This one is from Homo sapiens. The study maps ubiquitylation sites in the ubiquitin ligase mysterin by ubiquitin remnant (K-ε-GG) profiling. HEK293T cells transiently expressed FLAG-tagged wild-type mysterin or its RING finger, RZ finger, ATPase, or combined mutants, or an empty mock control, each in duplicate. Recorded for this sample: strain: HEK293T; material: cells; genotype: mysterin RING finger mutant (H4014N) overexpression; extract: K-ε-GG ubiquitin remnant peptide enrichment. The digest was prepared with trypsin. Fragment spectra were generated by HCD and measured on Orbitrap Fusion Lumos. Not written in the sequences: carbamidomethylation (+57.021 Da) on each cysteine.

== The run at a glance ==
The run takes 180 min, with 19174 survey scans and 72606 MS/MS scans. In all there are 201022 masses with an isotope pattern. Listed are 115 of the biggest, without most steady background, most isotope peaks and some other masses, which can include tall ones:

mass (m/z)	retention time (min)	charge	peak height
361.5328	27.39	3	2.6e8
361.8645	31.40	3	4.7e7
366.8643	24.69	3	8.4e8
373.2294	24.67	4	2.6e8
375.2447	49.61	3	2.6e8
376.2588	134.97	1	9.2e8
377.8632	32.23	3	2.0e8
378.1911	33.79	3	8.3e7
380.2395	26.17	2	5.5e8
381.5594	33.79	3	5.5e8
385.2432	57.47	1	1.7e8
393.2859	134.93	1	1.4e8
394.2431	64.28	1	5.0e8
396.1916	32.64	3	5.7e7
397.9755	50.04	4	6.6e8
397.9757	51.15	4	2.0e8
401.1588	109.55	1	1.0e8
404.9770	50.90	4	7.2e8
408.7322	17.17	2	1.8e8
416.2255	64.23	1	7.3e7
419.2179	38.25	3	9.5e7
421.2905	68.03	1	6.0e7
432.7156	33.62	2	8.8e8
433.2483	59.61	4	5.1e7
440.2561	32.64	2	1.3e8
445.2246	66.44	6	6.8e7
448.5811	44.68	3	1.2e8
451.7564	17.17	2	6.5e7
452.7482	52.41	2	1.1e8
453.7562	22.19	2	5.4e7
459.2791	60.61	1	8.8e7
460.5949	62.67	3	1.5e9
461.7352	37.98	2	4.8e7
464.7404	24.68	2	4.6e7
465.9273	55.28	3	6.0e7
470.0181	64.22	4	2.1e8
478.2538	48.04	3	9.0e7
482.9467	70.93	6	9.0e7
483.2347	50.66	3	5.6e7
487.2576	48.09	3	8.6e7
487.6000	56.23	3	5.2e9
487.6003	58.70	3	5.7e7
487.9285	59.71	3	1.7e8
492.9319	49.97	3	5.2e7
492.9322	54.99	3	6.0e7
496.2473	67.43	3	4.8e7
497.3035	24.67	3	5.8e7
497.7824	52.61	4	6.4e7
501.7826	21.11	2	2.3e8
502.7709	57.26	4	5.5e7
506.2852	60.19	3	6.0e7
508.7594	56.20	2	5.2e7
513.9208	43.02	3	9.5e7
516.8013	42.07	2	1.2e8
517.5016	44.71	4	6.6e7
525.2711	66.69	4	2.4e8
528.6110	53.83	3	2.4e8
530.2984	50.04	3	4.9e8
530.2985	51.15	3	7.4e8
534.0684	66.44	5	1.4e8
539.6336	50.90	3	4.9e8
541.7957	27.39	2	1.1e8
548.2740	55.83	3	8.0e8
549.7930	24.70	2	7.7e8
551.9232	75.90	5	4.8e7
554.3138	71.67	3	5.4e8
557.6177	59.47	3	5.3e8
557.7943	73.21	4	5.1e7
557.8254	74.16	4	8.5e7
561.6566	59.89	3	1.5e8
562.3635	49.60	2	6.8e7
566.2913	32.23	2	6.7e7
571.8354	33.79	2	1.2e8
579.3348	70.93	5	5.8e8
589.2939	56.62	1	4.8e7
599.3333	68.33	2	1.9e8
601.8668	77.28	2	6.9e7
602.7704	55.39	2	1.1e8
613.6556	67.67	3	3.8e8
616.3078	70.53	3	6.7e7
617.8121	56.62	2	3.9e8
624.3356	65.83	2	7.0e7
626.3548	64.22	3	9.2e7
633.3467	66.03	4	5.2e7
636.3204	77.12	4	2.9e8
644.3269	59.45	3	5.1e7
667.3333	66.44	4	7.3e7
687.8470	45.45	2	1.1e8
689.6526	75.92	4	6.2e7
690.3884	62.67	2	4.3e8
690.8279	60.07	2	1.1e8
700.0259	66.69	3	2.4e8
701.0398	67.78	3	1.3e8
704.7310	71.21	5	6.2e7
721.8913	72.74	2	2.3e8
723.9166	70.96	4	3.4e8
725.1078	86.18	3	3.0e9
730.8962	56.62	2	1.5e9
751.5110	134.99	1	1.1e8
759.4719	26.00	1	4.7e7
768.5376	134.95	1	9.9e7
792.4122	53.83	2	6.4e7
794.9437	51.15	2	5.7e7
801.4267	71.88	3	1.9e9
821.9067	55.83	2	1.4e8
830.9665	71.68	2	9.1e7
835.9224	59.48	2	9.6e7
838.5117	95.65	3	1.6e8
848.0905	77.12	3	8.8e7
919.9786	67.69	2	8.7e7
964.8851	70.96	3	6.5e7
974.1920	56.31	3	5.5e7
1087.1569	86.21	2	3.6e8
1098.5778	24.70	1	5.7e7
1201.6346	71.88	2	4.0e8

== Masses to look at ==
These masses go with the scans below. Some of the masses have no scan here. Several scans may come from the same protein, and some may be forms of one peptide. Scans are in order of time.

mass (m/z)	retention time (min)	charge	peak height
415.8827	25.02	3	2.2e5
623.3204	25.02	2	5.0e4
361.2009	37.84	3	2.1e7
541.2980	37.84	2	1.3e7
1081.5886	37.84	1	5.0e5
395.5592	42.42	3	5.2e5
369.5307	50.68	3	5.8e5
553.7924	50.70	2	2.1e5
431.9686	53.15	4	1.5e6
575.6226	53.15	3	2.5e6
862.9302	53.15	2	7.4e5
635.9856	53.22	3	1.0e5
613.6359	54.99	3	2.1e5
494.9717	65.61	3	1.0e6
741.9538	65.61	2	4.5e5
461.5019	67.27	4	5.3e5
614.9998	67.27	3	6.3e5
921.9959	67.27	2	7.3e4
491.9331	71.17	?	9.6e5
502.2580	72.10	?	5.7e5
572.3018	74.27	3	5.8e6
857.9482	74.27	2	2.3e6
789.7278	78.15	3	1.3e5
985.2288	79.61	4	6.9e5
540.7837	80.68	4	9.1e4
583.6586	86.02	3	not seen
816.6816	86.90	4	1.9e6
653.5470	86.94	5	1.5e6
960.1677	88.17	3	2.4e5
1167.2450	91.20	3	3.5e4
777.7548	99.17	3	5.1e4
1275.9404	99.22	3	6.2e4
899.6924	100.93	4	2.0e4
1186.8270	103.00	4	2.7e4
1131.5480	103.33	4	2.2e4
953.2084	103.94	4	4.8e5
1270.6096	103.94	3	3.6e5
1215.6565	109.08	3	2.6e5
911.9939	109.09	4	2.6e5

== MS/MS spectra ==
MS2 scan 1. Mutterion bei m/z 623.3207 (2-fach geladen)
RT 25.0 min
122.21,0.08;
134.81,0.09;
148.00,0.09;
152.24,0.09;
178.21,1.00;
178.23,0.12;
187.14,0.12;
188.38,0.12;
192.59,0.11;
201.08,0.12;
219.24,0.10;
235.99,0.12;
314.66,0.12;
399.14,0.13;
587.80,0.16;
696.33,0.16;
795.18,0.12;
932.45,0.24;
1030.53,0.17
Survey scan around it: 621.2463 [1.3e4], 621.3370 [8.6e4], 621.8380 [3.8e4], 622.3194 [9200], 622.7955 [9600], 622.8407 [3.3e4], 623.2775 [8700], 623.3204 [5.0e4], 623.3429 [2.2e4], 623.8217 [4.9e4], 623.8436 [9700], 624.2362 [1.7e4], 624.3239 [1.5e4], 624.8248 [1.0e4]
Assignments: 587.80 y9^2 | 696.33 y6 | 932.45 y8
First choice: AK(+114.04)HVYSEAAR
Estimated confidence: 0.90

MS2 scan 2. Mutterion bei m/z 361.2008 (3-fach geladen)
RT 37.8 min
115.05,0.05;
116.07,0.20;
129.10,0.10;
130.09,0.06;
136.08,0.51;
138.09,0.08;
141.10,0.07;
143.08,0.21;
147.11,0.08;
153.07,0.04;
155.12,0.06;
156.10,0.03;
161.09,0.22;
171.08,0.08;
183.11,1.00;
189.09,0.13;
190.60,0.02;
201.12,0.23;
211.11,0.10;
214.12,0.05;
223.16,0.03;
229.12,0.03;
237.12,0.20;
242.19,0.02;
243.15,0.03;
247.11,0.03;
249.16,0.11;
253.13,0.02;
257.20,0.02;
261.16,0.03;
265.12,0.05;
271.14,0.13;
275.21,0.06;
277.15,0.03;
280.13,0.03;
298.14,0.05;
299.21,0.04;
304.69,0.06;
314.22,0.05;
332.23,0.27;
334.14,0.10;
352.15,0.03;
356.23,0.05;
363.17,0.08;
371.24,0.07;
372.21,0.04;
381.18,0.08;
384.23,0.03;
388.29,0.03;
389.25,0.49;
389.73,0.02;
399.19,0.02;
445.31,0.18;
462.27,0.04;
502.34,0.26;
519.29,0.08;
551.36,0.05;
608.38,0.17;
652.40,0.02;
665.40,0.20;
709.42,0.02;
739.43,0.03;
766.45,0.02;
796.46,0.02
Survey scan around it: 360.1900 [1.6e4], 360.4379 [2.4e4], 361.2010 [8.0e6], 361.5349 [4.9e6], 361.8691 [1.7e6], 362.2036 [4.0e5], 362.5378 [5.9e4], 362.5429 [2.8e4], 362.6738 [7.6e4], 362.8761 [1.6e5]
Assignments: 129.10 y1-H2O | 130.09 y1-NH3 | 136.08 imm. Y | 147.11 y1 | 201.12 a2 | 211.11 b2-H2O | 229.12 b2 | 298.14 b3-H2O | 334.14 STY-H2O internal | 352.15 STY internal | 371.24 y2-H2O | 389.25 y2 | 399.19 b4-H2O | 502.34 y3 | 519.29 YIK(+114.04) internal | 665.40 y4 | 766.45 y5
First choice: EVSTYIK(+114.04)K
Estimated confidence: 0.99

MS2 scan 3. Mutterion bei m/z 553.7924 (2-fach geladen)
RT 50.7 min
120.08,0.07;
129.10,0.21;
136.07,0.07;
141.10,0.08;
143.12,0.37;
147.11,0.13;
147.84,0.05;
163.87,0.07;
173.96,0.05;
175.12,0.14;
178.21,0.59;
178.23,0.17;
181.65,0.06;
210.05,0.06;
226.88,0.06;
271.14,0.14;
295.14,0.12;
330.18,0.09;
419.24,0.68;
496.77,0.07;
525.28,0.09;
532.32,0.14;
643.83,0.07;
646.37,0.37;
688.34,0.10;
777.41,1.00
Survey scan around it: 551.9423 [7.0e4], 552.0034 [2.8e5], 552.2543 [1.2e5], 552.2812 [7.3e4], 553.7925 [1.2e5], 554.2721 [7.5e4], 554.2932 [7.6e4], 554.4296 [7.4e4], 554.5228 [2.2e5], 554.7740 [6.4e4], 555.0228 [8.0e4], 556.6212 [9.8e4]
Assignments: 120.08 imm. F | 175.12 y1 | 330.18 b2 | 419.24 y3 | 532.32 y4 | 646.37 y5 | 688.34 b5 | 777.41 y6
First choice: SK(+114.04)MNIPFR
Estimated confidence: 0.99

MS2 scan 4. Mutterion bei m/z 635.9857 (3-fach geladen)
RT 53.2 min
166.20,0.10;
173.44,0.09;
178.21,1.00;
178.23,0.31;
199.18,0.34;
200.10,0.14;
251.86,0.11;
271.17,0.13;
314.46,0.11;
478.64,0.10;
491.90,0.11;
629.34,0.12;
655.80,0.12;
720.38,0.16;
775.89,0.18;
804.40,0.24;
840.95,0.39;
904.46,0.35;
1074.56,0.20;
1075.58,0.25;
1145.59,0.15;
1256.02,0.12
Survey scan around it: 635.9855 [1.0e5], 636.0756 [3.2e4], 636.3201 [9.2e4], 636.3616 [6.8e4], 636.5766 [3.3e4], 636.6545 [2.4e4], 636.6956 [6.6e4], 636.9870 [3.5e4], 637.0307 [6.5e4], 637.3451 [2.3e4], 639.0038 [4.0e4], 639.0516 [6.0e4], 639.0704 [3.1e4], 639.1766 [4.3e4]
Assignments: 200.10 b3 | 775.89 y13^2 | 804.40 y14^2 | 904.46 y7 | 1074.56 y9 | 1145.59 y10
First choice: AAGVGEFEAGISK(+114.04)NGQTR
Estimated confidence: 0.90

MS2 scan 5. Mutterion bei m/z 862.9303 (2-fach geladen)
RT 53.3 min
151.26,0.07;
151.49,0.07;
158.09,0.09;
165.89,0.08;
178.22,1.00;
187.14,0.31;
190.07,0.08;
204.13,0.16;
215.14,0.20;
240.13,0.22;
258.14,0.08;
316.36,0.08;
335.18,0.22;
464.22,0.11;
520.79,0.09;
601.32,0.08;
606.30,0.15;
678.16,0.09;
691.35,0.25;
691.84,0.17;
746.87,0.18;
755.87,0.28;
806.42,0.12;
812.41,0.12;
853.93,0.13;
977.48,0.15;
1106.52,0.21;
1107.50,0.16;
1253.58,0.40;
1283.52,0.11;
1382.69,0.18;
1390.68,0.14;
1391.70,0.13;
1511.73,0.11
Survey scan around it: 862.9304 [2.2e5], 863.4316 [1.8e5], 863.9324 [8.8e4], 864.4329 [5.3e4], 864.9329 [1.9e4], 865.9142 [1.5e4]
Assignments: 187.14 a2 | 204.13 y2 | 215.14 b2 | 240.13 EK-H2O internal | 258.14 EK internal | 335.18 y3 | 464.22 y4 | 601.32 b5-H2O | 606.30 y6 | 691.35 y11^2 | 746.87 y12-H2O^2 | 755.87 y12^2 | 812.41 y13^2 | 853.93 precursor-H2O^2 | 977.48 y8 | 1106.52 y9 | 1253.58 y10 | 1390.68 b11
First choice: TIEKFEK(+114.04)EAAEMGK
Estimated confidence: 0.99

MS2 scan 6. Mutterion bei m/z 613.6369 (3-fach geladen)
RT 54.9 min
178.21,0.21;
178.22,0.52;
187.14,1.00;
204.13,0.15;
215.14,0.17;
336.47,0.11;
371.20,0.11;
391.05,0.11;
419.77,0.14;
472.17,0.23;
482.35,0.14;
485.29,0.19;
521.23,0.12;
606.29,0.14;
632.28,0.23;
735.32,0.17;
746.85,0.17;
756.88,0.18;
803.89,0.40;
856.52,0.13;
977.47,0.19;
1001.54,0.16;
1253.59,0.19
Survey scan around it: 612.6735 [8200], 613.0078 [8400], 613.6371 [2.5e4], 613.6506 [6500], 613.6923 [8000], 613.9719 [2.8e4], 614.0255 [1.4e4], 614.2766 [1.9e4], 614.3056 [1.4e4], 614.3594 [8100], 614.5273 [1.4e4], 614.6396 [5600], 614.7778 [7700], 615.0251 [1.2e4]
Assignments: 187.14 a2 | 204.13 y2 | 215.14 b2 | 606.29 y6 | 735.32 y7 | 803.89 y12-H2O^2 | 977.47 y8 | 1253.59 y10
First choice: TIEK(+114.04)FEK(+114.04)EAAEMGK
Estimated confidence: 0.40

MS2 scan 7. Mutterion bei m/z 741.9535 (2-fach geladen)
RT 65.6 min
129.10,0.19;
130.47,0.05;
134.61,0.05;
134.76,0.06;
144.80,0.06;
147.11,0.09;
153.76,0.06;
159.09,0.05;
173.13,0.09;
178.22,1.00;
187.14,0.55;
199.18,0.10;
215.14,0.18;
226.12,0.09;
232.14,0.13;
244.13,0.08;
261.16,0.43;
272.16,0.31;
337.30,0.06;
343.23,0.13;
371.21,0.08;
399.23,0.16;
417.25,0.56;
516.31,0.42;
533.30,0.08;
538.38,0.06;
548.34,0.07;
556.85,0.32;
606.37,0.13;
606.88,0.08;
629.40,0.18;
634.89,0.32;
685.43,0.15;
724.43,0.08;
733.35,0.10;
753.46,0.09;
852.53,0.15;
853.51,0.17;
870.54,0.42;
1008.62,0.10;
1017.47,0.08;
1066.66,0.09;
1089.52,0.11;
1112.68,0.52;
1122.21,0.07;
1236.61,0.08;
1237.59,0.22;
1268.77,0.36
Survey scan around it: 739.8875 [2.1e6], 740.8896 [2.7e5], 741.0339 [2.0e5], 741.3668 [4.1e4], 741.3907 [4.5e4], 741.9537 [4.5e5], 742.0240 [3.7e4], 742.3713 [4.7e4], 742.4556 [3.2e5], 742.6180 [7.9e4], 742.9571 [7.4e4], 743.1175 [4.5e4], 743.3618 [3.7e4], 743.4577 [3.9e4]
Assignments: 129.10 y1-H2O | 147.11 y1 | 187.14 a2 | 215.14 b2 | 244.13 y2-NH3 | 261.16 y2 | 272.16 b3 | 399.23 y4-H2O | 417.25 y4 | 516.31 y5 | 556.85 y9^2 | 629.40 y6 | 634.89 y11^2 | 853.51 y8-NH3 | 870.54 y8 | 1066.66 b9 | 1112.68 y9 | 1268.77 y11
First choice: TLGVK(+114.04)QLIVGVNK
Estimated confidence: 0.99

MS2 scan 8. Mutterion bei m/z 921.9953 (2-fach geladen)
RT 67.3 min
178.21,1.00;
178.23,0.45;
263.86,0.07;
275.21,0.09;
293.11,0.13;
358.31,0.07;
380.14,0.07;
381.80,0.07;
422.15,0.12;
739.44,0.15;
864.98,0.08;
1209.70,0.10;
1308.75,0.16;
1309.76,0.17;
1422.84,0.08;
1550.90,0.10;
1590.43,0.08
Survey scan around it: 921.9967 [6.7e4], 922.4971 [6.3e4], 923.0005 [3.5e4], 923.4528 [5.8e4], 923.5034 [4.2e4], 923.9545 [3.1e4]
Assignments: 275.21 y2 | 293.11 b2 | 422.15 b3 | 739.44 y6 | 1209.70 y9 | 1308.75 y10 | 1309.76 y10+i | 1550.90 y12
First choice: YEEIVK(+114.04)EVSTYIKK
Estimated confidence: 0.90

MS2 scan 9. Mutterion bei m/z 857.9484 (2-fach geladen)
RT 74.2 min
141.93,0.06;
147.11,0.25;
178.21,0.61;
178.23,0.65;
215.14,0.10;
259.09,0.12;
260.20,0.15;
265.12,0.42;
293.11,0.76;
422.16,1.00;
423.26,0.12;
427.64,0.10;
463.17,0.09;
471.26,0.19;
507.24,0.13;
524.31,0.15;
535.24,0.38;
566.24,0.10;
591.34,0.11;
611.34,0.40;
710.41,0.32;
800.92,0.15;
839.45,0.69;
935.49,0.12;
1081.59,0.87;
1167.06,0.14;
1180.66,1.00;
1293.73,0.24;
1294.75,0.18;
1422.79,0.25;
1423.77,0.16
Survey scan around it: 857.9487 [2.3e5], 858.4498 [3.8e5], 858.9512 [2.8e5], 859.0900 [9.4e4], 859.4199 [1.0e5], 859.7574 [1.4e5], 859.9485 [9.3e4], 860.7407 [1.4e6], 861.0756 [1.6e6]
Against scan 8, this peptide measures about 128.09 Da lighter. Shared peaks include that scan's b2 and b3. Shifted by that mass: scan 8's y2 to 147.11 (y1 here), y6 to 611.34 (y5 here), y9 to 1081.59 (y8 here), y10 to 1180.66 (y9 here), y12 to 1422.79 (y11 here).
Assignments: 147.11 y1 | 259.09 EE internal | 260.20 y2 | 265.12 a2 | 293.11 b2 | 422.16 b3 | 423.26 y3 | 471.26 VK(+114.04)E internal | 507.24 a4 | 524.31 y4 | 535.24 b4 | 611.34 y5 | 710.41 y6 | 839.45 y7 | 1081.59 y8 | 1180.66 y9 | 1293.73 y10 | 1422.79 y11
First choice: YEEIVK(+114.04)EVSTYIK
Estimated confidence: 0.99

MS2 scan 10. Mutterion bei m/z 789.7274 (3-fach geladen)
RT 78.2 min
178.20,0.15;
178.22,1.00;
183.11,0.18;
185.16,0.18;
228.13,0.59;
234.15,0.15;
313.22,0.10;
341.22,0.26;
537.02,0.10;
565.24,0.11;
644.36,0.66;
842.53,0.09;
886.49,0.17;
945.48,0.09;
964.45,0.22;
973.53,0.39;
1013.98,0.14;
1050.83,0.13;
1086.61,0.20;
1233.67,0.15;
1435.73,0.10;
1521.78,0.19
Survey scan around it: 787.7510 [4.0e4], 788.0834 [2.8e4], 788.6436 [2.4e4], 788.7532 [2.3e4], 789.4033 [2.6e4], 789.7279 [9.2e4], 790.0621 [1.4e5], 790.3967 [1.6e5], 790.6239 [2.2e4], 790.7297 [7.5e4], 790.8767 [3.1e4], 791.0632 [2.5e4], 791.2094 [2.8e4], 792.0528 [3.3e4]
Assignments: 228.13 b3 | 234.15 y2 | 313.22 a4 | 341.22 b4 | 644.36 y6 | 886.49 y7 | 964.45 y16^2 | 973.53 y8 | 1013.98 y17^2 | 1086.61 y9 | 1233.67 y10 | 1521.78 y13
First choice: GAVLVCDMSSNFLSK(+114.04)PVDVSK
Estimated confidence: 0.99

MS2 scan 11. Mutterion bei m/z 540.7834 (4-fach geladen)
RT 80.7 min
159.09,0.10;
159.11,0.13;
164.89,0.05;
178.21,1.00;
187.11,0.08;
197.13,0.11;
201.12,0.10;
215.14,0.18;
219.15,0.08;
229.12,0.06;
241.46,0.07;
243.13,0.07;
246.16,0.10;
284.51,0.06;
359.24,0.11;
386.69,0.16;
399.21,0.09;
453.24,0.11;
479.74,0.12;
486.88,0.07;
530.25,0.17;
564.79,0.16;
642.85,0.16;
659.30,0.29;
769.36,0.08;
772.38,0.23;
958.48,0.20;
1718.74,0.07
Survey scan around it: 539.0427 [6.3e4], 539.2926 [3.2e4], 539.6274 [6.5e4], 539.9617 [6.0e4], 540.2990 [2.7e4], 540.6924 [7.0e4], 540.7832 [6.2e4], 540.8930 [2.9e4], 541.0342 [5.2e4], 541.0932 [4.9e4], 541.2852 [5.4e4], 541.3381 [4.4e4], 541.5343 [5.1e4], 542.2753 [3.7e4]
Assignments: 159.11 SV-CO internal | 187.11 SV internal | 201.12 IS internal | 215.14 a2 | 229.12 LD internal | 243.13 b2 | 386.69 y6^2 | 399.21 y3 | 453.24 b4-H2O | 479.74 y8^2 | 530.25 y4 | 564.79 y10^2 | 642.85 y12^2 | 659.30 y5 | 772.38 y6 | 958.48 y8
First choice: ELLDYK(+114.04)GVGISVLEMSHR
Estimated confidence: 0.90

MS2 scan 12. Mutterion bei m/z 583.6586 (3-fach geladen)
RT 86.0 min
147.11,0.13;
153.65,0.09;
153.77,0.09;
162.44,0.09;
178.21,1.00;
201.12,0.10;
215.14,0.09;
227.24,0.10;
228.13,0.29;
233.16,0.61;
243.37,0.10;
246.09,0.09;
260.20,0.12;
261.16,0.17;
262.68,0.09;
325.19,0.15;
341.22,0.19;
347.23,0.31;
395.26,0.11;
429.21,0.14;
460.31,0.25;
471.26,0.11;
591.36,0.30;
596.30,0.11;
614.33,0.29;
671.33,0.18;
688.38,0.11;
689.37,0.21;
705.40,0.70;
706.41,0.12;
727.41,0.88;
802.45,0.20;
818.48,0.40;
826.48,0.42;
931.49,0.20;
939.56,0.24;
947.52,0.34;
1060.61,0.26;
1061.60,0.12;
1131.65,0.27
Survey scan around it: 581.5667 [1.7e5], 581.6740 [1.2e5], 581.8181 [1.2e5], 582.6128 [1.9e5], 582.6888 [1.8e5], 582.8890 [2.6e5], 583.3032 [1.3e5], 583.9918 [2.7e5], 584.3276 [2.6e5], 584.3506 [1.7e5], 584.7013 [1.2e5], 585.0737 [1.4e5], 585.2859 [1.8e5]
Assignments: 147.11 y1 | 201.12 LS internal | 228.13 LN internal | 233.16 a2 | 260.20 y2 | 261.16 b2 | 347.23 y3 | 429.21 DK(+114.04)A internal | 460.31 y4 | 471.26 LDK(+114.04) internal | 591.36 y5 | 705.40 y6 | 802.45 b6 | 818.48 y7 | 931.49 b7 | 947.52 y8 | 1060.61 y9 | 1131.65 y10
First choice: FLDK(+114.04)ALELNMLSLK
Estimated confidence: 0.99

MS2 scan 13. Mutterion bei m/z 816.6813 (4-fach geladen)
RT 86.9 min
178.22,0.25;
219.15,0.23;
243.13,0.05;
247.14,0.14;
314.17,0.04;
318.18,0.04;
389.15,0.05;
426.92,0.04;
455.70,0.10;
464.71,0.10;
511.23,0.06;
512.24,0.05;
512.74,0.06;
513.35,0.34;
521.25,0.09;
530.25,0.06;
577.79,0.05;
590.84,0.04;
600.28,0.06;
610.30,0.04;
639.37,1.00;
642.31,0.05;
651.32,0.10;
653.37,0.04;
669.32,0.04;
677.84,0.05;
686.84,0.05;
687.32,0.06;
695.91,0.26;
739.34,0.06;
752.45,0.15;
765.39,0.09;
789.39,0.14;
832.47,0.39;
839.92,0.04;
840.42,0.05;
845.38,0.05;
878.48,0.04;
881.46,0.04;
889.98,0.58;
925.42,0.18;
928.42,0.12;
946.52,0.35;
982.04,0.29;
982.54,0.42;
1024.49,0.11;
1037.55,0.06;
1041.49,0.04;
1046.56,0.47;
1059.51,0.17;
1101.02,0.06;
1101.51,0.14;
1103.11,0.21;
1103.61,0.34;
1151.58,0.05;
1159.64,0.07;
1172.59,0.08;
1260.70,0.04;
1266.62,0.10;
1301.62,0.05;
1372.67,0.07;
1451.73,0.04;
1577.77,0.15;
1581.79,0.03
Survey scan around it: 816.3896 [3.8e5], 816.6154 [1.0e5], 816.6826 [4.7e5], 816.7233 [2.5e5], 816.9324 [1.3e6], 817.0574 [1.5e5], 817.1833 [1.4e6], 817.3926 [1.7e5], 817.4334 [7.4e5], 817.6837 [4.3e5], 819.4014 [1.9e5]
Assignments: 243.13 LE internal | 314.17 LEA internal | 389.15 LDC internal | 464.71 b9-H2O^2 | 513.35 y4 | 521.25 b10-H2O^2 | 530.25 b10^2 | 577.79 b11-H2O^2 | 590.84 y10^2 | 600.28 b5 | 639.37 y11^2 | 642.31 b12-H2O^2 | 651.32 b12^2 | 677.84 b13-H2O^2 | 686.84 b13^2 | 695.91 y12^2 | 752.45 y13^2 | 832.47 y14^2 | 845.38 b8 | 881.46 y15-NH3^2 | 889.98 y15^2 | 928.42 b9-H2O | 946.52 y16^2 | 982.04 y17^2 | 982.54 y17^2+i | 1037.55 y18-H2O^2 | 1041.49 b10-H2O | 1046.56 y18^2 | 1059.51 b10 | 1103.11 y19^2 | 1103.61 y19^2+i | 1159.64 y20^2 | 1172.59 b11 | 1260.70 y22^2 | 1301.62 b12 | 1372.67 b13
First choice: K(+114.04)DGNASGTTLLEALDCILPPTRPTDKPLR
Estimated confidence: 0.99

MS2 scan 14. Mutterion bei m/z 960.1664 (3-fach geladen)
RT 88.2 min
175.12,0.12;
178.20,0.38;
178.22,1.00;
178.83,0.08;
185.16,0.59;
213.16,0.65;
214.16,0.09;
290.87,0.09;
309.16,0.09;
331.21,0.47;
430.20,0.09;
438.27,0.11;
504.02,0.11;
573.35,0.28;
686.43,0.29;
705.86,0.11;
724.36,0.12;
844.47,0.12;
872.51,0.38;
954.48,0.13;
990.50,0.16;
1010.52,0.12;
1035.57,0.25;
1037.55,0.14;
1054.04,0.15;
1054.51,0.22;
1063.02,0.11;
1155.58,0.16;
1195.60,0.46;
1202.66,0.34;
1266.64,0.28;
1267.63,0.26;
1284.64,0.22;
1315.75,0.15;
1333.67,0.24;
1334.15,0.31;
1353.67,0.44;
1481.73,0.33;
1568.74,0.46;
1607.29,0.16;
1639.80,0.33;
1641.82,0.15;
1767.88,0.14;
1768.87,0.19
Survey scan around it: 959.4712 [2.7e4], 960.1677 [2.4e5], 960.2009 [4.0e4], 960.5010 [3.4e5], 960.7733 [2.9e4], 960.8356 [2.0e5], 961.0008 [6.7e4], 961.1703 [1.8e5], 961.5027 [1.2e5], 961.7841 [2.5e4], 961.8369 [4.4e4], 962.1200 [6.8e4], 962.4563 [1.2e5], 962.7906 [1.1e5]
Assignments: 175.12 y1 | 185.16 a2 | 213.16 b2 | 331.21 y3 | 438.27 b5-H2O | 573.35 y4 | 686.43 y5 | 872.51 y6 | 954.48 precursor-NH3^3 | 1035.57 y7 | 1155.58 y19^2 | 1195.60 y8 | 1266.64 y9 | 1333.67 y23^2 | 1353.67 y10 | 1481.73 y11 | 1568.74 y12 | 1639.80 y13 | 1767.88 y14 | 1768.87 y14+i
First choice: VIVGSLSVQDLQASQSACYWLK(+114.04)GVR
Estimated confidence: 0.99

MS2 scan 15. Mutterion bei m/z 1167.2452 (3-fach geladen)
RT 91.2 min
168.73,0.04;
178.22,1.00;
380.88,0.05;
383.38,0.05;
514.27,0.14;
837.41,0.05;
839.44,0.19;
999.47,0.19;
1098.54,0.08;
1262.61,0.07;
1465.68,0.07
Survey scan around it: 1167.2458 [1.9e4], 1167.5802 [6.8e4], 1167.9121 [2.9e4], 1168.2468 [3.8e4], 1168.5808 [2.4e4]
Assignments: 514.27 y4 | 839.44 y7 | 999.47 y8 | 1098.54 y9 | 1465.68 y12
First choice: LSSIK(+114.04)SQTIYEIIDNSQGFYVCPVEPQNR
Estimated confidence: 0.60

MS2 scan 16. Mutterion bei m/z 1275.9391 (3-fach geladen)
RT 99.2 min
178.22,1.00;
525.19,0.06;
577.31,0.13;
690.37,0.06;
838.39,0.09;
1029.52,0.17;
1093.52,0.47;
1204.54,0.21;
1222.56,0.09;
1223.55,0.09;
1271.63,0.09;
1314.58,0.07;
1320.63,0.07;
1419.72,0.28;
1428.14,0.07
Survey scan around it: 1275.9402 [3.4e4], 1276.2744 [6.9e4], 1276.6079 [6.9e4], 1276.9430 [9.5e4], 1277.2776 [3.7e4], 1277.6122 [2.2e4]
Assignments: 577.31 y4 | 690.37 b5 | 838.39 y6 | 1029.52 y9-CH4SO | 1093.52 y9 | 1204.54 y10-H2O | 1222.56 y10 | 1419.72 b12
First choice: K(+114.04)IGYNPDTVAFVPISGWNGDNMLEPSANM(+15.99)PWFK
Estimated confidence: 0.60

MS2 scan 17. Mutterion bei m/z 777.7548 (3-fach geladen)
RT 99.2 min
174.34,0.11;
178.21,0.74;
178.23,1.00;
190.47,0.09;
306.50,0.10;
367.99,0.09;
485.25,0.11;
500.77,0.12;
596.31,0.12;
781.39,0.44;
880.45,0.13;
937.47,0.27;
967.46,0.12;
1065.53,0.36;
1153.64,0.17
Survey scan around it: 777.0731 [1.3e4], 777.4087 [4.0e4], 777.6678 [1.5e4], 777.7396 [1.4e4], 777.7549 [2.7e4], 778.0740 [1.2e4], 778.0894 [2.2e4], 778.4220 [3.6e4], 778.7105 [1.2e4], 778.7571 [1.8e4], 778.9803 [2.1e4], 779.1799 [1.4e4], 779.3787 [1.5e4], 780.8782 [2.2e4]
Assignments: 596.31 b5 | 781.39 y7 | 880.45 y8
First choice: (-17.03)-QRQSLRKMVIDIVLATDM(+15.99)SK
Estimated confidence: 0.60

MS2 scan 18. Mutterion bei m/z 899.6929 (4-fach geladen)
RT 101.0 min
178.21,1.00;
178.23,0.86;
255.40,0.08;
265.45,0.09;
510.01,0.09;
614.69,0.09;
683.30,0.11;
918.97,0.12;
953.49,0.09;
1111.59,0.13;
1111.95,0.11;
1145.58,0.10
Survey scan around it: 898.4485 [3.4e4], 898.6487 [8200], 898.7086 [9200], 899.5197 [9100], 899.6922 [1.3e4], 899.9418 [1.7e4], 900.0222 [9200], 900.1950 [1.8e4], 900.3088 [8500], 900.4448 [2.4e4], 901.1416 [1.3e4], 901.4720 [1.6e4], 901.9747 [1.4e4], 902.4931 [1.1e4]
Assignments: 953.49 y18^2 | 1145.58 y10
First choice: NM(+15.99)ITGTSQADCAVLIVAAGVGEFEAGISK(+114.04)NGQTR
Estimated confidence: 0.60

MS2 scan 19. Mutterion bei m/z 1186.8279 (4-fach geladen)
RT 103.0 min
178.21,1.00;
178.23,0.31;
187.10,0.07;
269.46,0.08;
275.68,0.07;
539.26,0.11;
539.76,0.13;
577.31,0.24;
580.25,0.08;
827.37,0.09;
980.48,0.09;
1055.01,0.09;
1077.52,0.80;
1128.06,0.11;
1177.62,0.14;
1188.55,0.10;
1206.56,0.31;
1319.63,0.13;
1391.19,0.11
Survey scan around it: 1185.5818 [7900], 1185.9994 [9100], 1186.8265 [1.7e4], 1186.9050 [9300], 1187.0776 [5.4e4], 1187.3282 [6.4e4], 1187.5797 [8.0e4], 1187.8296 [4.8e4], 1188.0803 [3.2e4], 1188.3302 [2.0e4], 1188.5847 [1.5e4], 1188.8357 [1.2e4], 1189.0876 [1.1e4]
Assignments: 539.26 y9^2 | 539.76 y9^2+i | 577.31 y4 | 980.48 y8 | 1077.52 y9 | 1128.06 b18^2 | 1177.62 b8 | 1188.55 y10-H2O | 1206.56 y10 | 1319.63 y11
First choice: EVSTYIK(+114.04)K(+114.04)IGYNPDTVAFVPISGWNGDNMLEPSANMPWFK
Estimated confidence: 0.35

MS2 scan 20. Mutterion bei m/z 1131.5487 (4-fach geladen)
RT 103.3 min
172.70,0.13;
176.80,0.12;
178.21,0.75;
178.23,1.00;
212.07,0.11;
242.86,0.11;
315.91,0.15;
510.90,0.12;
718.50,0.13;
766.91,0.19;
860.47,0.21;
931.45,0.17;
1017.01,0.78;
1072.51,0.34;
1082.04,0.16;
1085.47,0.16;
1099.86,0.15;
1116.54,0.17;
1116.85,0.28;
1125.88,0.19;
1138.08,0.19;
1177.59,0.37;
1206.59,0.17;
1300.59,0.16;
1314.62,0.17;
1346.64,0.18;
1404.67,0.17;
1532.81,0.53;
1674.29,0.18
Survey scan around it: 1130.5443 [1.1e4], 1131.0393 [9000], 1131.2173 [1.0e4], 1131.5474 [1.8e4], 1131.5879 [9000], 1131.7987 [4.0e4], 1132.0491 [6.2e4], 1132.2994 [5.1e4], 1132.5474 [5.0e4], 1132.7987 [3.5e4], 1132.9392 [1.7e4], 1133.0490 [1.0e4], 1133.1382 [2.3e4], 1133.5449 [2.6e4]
Assignments: no ion series assigned
First choice: no peptide assigned

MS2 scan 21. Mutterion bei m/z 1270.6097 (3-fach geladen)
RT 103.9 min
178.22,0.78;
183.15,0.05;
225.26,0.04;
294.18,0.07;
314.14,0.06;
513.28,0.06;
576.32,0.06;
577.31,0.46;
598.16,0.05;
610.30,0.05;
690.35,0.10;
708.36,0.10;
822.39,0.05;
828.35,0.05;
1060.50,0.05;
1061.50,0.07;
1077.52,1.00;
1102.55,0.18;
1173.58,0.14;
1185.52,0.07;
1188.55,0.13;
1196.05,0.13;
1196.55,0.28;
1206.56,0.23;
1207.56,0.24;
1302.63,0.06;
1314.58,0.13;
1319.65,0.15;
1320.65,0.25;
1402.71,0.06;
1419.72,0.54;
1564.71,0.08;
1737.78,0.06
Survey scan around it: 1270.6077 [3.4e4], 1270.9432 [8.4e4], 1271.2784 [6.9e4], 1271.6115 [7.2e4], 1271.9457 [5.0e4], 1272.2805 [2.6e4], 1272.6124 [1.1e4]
Assignments: 294.18 y2 | 314.14 PDT internal | 576.32 b4 | 577.31 y4 | 690.35 b5 | 708.36 y5 | 822.39 y6 | 1060.50 y9-NH3 | 1061.50 y9-NH3+i | 1077.52 y9 | 1102.55 b9 | 1173.58 b10 | 1188.55 y10-H2O | 1196.05 y21^2 | 1196.55 y21^2+i | 1206.56 y10 | 1207.56 y10+i | 1302.63 b23^2 | 1319.65 y11 | 1320.65 b11 | 1402.71 b12-NH3 | 1419.72 b12 | 1564.71 y13
First choice: K(+114.04)IGYNPDTVAFVPISGWNGDNMLEPSANMPWFK
Estimated confidence: 0.90

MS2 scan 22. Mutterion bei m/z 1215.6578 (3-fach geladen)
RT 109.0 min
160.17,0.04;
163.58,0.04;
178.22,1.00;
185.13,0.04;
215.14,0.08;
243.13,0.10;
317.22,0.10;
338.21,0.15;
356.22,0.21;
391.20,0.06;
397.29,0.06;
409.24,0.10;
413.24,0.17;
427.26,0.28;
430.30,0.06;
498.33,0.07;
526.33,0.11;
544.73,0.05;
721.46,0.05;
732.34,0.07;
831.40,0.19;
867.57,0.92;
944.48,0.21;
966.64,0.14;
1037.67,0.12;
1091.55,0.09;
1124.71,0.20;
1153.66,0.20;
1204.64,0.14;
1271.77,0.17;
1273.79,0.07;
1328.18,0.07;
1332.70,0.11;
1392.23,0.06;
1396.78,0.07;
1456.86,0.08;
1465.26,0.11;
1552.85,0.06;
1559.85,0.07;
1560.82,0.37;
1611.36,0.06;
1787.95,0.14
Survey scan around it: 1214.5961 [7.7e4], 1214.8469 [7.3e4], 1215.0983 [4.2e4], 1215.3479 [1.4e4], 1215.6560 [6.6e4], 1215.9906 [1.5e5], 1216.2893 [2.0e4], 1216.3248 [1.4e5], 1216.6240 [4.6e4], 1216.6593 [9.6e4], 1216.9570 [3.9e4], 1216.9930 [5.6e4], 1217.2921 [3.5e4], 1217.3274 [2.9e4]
Assignments: 185.13 LA internal | 215.14 a2 | 243.13 b2 | 317.22 y3 | 338.21 b3-H2O | 356.22 b3 | 409.24 b4-H2O | 427.26 b4 | 430.30 y4 | 498.33 a5 | 526.33 b5 | 831.40 PDNYK(+114.04)V internal | 867.57 y8 | 966.64 y9 | 1037.67 y10 | 1124.71 y11 | 1271.77 y12 | 1456.86 y14 | 1787.95 y18
First choice: ELLAVPDNYK(+114.04)VIFLQGGGCGQFSAVPLNLIGLK
Estimated confidence: 0.90

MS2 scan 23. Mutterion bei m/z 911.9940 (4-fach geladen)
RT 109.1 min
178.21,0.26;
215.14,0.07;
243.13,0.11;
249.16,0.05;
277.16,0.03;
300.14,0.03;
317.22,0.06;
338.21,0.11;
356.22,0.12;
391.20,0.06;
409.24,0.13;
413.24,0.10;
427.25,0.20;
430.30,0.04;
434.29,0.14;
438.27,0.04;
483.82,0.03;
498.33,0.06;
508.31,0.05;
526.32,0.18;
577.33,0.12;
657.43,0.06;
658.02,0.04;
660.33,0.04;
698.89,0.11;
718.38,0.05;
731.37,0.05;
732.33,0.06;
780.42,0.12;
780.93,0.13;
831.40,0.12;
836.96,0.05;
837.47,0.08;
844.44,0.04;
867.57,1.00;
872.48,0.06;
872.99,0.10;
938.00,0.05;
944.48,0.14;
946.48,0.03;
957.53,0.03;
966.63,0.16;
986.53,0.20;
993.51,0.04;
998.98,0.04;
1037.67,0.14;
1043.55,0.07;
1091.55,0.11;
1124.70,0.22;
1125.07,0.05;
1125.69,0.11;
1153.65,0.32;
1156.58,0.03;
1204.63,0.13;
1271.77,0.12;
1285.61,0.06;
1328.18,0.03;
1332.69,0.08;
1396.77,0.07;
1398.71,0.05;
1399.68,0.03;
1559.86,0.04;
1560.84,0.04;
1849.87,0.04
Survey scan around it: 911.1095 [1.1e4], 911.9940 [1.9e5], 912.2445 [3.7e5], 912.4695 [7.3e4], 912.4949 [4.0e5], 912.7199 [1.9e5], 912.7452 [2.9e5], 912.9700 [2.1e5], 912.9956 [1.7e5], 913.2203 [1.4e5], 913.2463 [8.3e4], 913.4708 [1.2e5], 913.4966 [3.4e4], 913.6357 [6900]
Same neutral mass as scan 22, at another charge and at about the same time. The peaks in common include scan 22's b5, y3, y4, y8, y9, y10, y11 and y12.
Assignments: 215.14 a2 | 243.13 b2 | 317.22 y3 | 338.21 b3-H2O | 356.22 b3 | 409.24 b4-H2O | 427.25 b4 | 430.30 y4 | 434.29 y8^2 | 438.27 PLNL internal | 483.82 y9^2 | 498.33 a5 | 508.31 b5-H2O | 526.32 b5 | 657.43 y6 | 732.33 PDNYK(+114.04) internal | 831.40 PDNYK(+114.04)V internal | 837.47 y16^2 | 867.57 y8 | 966.63 y9 | 986.53 b17^2 | 1037.67 y10 | 1124.70 y11 | 1271.77 y12
First choice: ELLAVPDNYK(+114.04)VIFLQGGGCGQFSAVPLNLIGLK
Estimated confidence: 0.90
Probable second peptide in the scan: LYNLDVFQYELYNPMALYGSVPVLLAHNPHR (4+, m/z 912.47): 277.16 b2 | 391.20 b3 | 660.33 y5 | 718.38 b6 | 731.37 y6 | 957.53 y8 | 993.51 b8 | 1153.65 y10 | 1285.61 b10

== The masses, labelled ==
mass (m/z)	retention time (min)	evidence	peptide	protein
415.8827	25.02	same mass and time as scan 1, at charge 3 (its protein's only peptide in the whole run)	AK(+114.04)HVYSEAAR	GALK2 (rests on one peptide)
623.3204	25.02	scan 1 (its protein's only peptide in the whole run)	AK(+114.04)HVYSEAAR	GALK2 (rests on one peptide)
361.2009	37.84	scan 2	EVSTYIK(+114.04)K	EEF1A1 (or a close relative)
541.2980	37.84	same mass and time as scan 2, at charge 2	EVSTYIK(+114.04)K	EEF1A1 (or a close relative)
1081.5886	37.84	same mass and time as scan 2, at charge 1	EVSTYIK(+114.04)K	EEF1A1 (or a close relative)
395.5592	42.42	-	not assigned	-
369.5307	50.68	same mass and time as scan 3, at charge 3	SK(+114.04)MNIPFR	PSAT1
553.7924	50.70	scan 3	SK(+114.04)MNIPFR	PSAT1
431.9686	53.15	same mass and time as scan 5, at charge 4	TIEKFEK(+114.04)EAAEMGK	EEF1A1 (or a close relative)
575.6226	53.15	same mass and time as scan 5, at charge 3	TIEKFEK(+114.04)EAAEMGK	EEF1A1 (or a close relative)
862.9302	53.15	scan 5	TIEKFEK(+114.04)EAAEMGK	EEF1A1 (or a close relative)
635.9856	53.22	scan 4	AAGVGEFEAGISK(+114.04)NGQTR	EEF1A1 (or a close relative)
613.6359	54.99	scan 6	TIEK(+114.04)FEK(+114.04)EAAEMGK (only a guess)	EEF1A1 (or a close relative), if the peptide is right
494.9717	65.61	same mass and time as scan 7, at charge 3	TLGVK(+114.04)QLIVGVNK	EEF1A1 (or a close relative)
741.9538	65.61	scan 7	TLGVK(+114.04)QLIVGVNK	EEF1A1 (or a close relative)
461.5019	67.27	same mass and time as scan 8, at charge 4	YEEIVK(+114.04)EVSTYIKK	EEF1A1 (or a close relative)
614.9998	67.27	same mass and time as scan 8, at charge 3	YEEIVK(+114.04)EVSTYIKK	EEF1A1 (or a close relative)
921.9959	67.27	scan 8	YEEIVK(+114.04)EVSTYIKK	EEF1A1 (or a close relative)
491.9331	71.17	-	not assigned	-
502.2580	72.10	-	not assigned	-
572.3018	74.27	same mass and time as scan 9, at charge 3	YEEIVK(+114.04)EVSTYIK	EEF1A1 (or a close relative)
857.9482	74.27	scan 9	YEEIVK(+114.04)EVSTYIK	EEF1A1 (or a close relative)
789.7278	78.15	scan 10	GAVLVCDMSSNFLSK(+114.04)PVDVSK	PSAT1
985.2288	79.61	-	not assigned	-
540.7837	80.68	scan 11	ELLDYK(+114.04)GVGISVLEMSHR	PSAT1
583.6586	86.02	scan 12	FLDK(+114.04)ALELNMLSLK	PSAT1
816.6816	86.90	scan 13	K(+114.04)DGNASGTTLLEALDCILPPTRPTDKPLR	EEF1A1 (or a close relative)
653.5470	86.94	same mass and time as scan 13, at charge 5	K(+114.04)DGNASGTTLLEALDCILPPTRPTDKPLR	EEF1A1 (or a close relative)
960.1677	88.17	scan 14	VIVGSLSVQDLQASQSACYWLK(+114.04)GVR	SLC39A14
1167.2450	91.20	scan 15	LSSIK(+114.04)SQTIYEIIDNSQGFYVCPVEPQNR (uncertain)	PSAT1, if the peptide is right
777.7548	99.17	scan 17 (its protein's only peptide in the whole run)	(-17.03)-QRQSLRKMVIDIVLATDM(+15.99)SK (uncertain)	PDE4D, if the peptide is right (rests on one peptide)
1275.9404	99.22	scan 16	K(+114.04)IGYNPDTVAFVPISGWNGDNMLEPSANM(+15.99)PWFK (uncertain)	EEF1A1 (or a close relative), if the peptide is right
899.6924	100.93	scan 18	NM(+15.99)ITGTSQADCAVLIVAAGVGEFEAGISK(+114.04)NGQTR (uncertain)	EEF1A1 (or a close relative), if the peptide is right
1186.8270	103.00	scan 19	EVSTYIK(+114.04)K(+114.04)IGYNPDTVAFVPISGWNGDNMLEPSANMPWFK (only a guess)	EEF1A1 (or a close relative), if the peptide is right
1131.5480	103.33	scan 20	not assigned	-
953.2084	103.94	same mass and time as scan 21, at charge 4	K(+114.04)IGYNPDTVAFVPISGWNGDNMLEPSANMPWFK	EEF1A1 (or a close relative)
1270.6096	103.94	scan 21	K(+114.04)IGYNPDTVAFVPISGWNGDNMLEPSANMPWFK	EEF1A1 (or a close relative)
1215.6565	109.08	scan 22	ELLAVPDNYK(+114.04)VIFLQGGGCGQFSAVPLNLIGLK	PSAT1
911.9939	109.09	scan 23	ELLAVPDNYK(+114.04)VIFLQGGGCGQFSAVPLNLIGLK	PSAT1

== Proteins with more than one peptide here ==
- Scans 2, 4, 5, 7, 8, 9, 13 and 21: 8 peptides of Elongation factor 1-alpha 1 (EEF1A1, P68104). These scans cover residues 38-51, 117-134, 142-154, 167-212 and 219-247 of its 462 residues. Each could also come from a close relative. Scans 6, 16, 18 and 19 may belong here too.
- Scans 3, 10, 11, 12, 22 and 23: 5 peptides of Phosphoserine aminotransferase (PSAT1, Q9Y617). These scans cover residues 28-45, 62-94, 170-190, 299-306 and 320-333 of its 370 residues. Scan 15 may belong here too.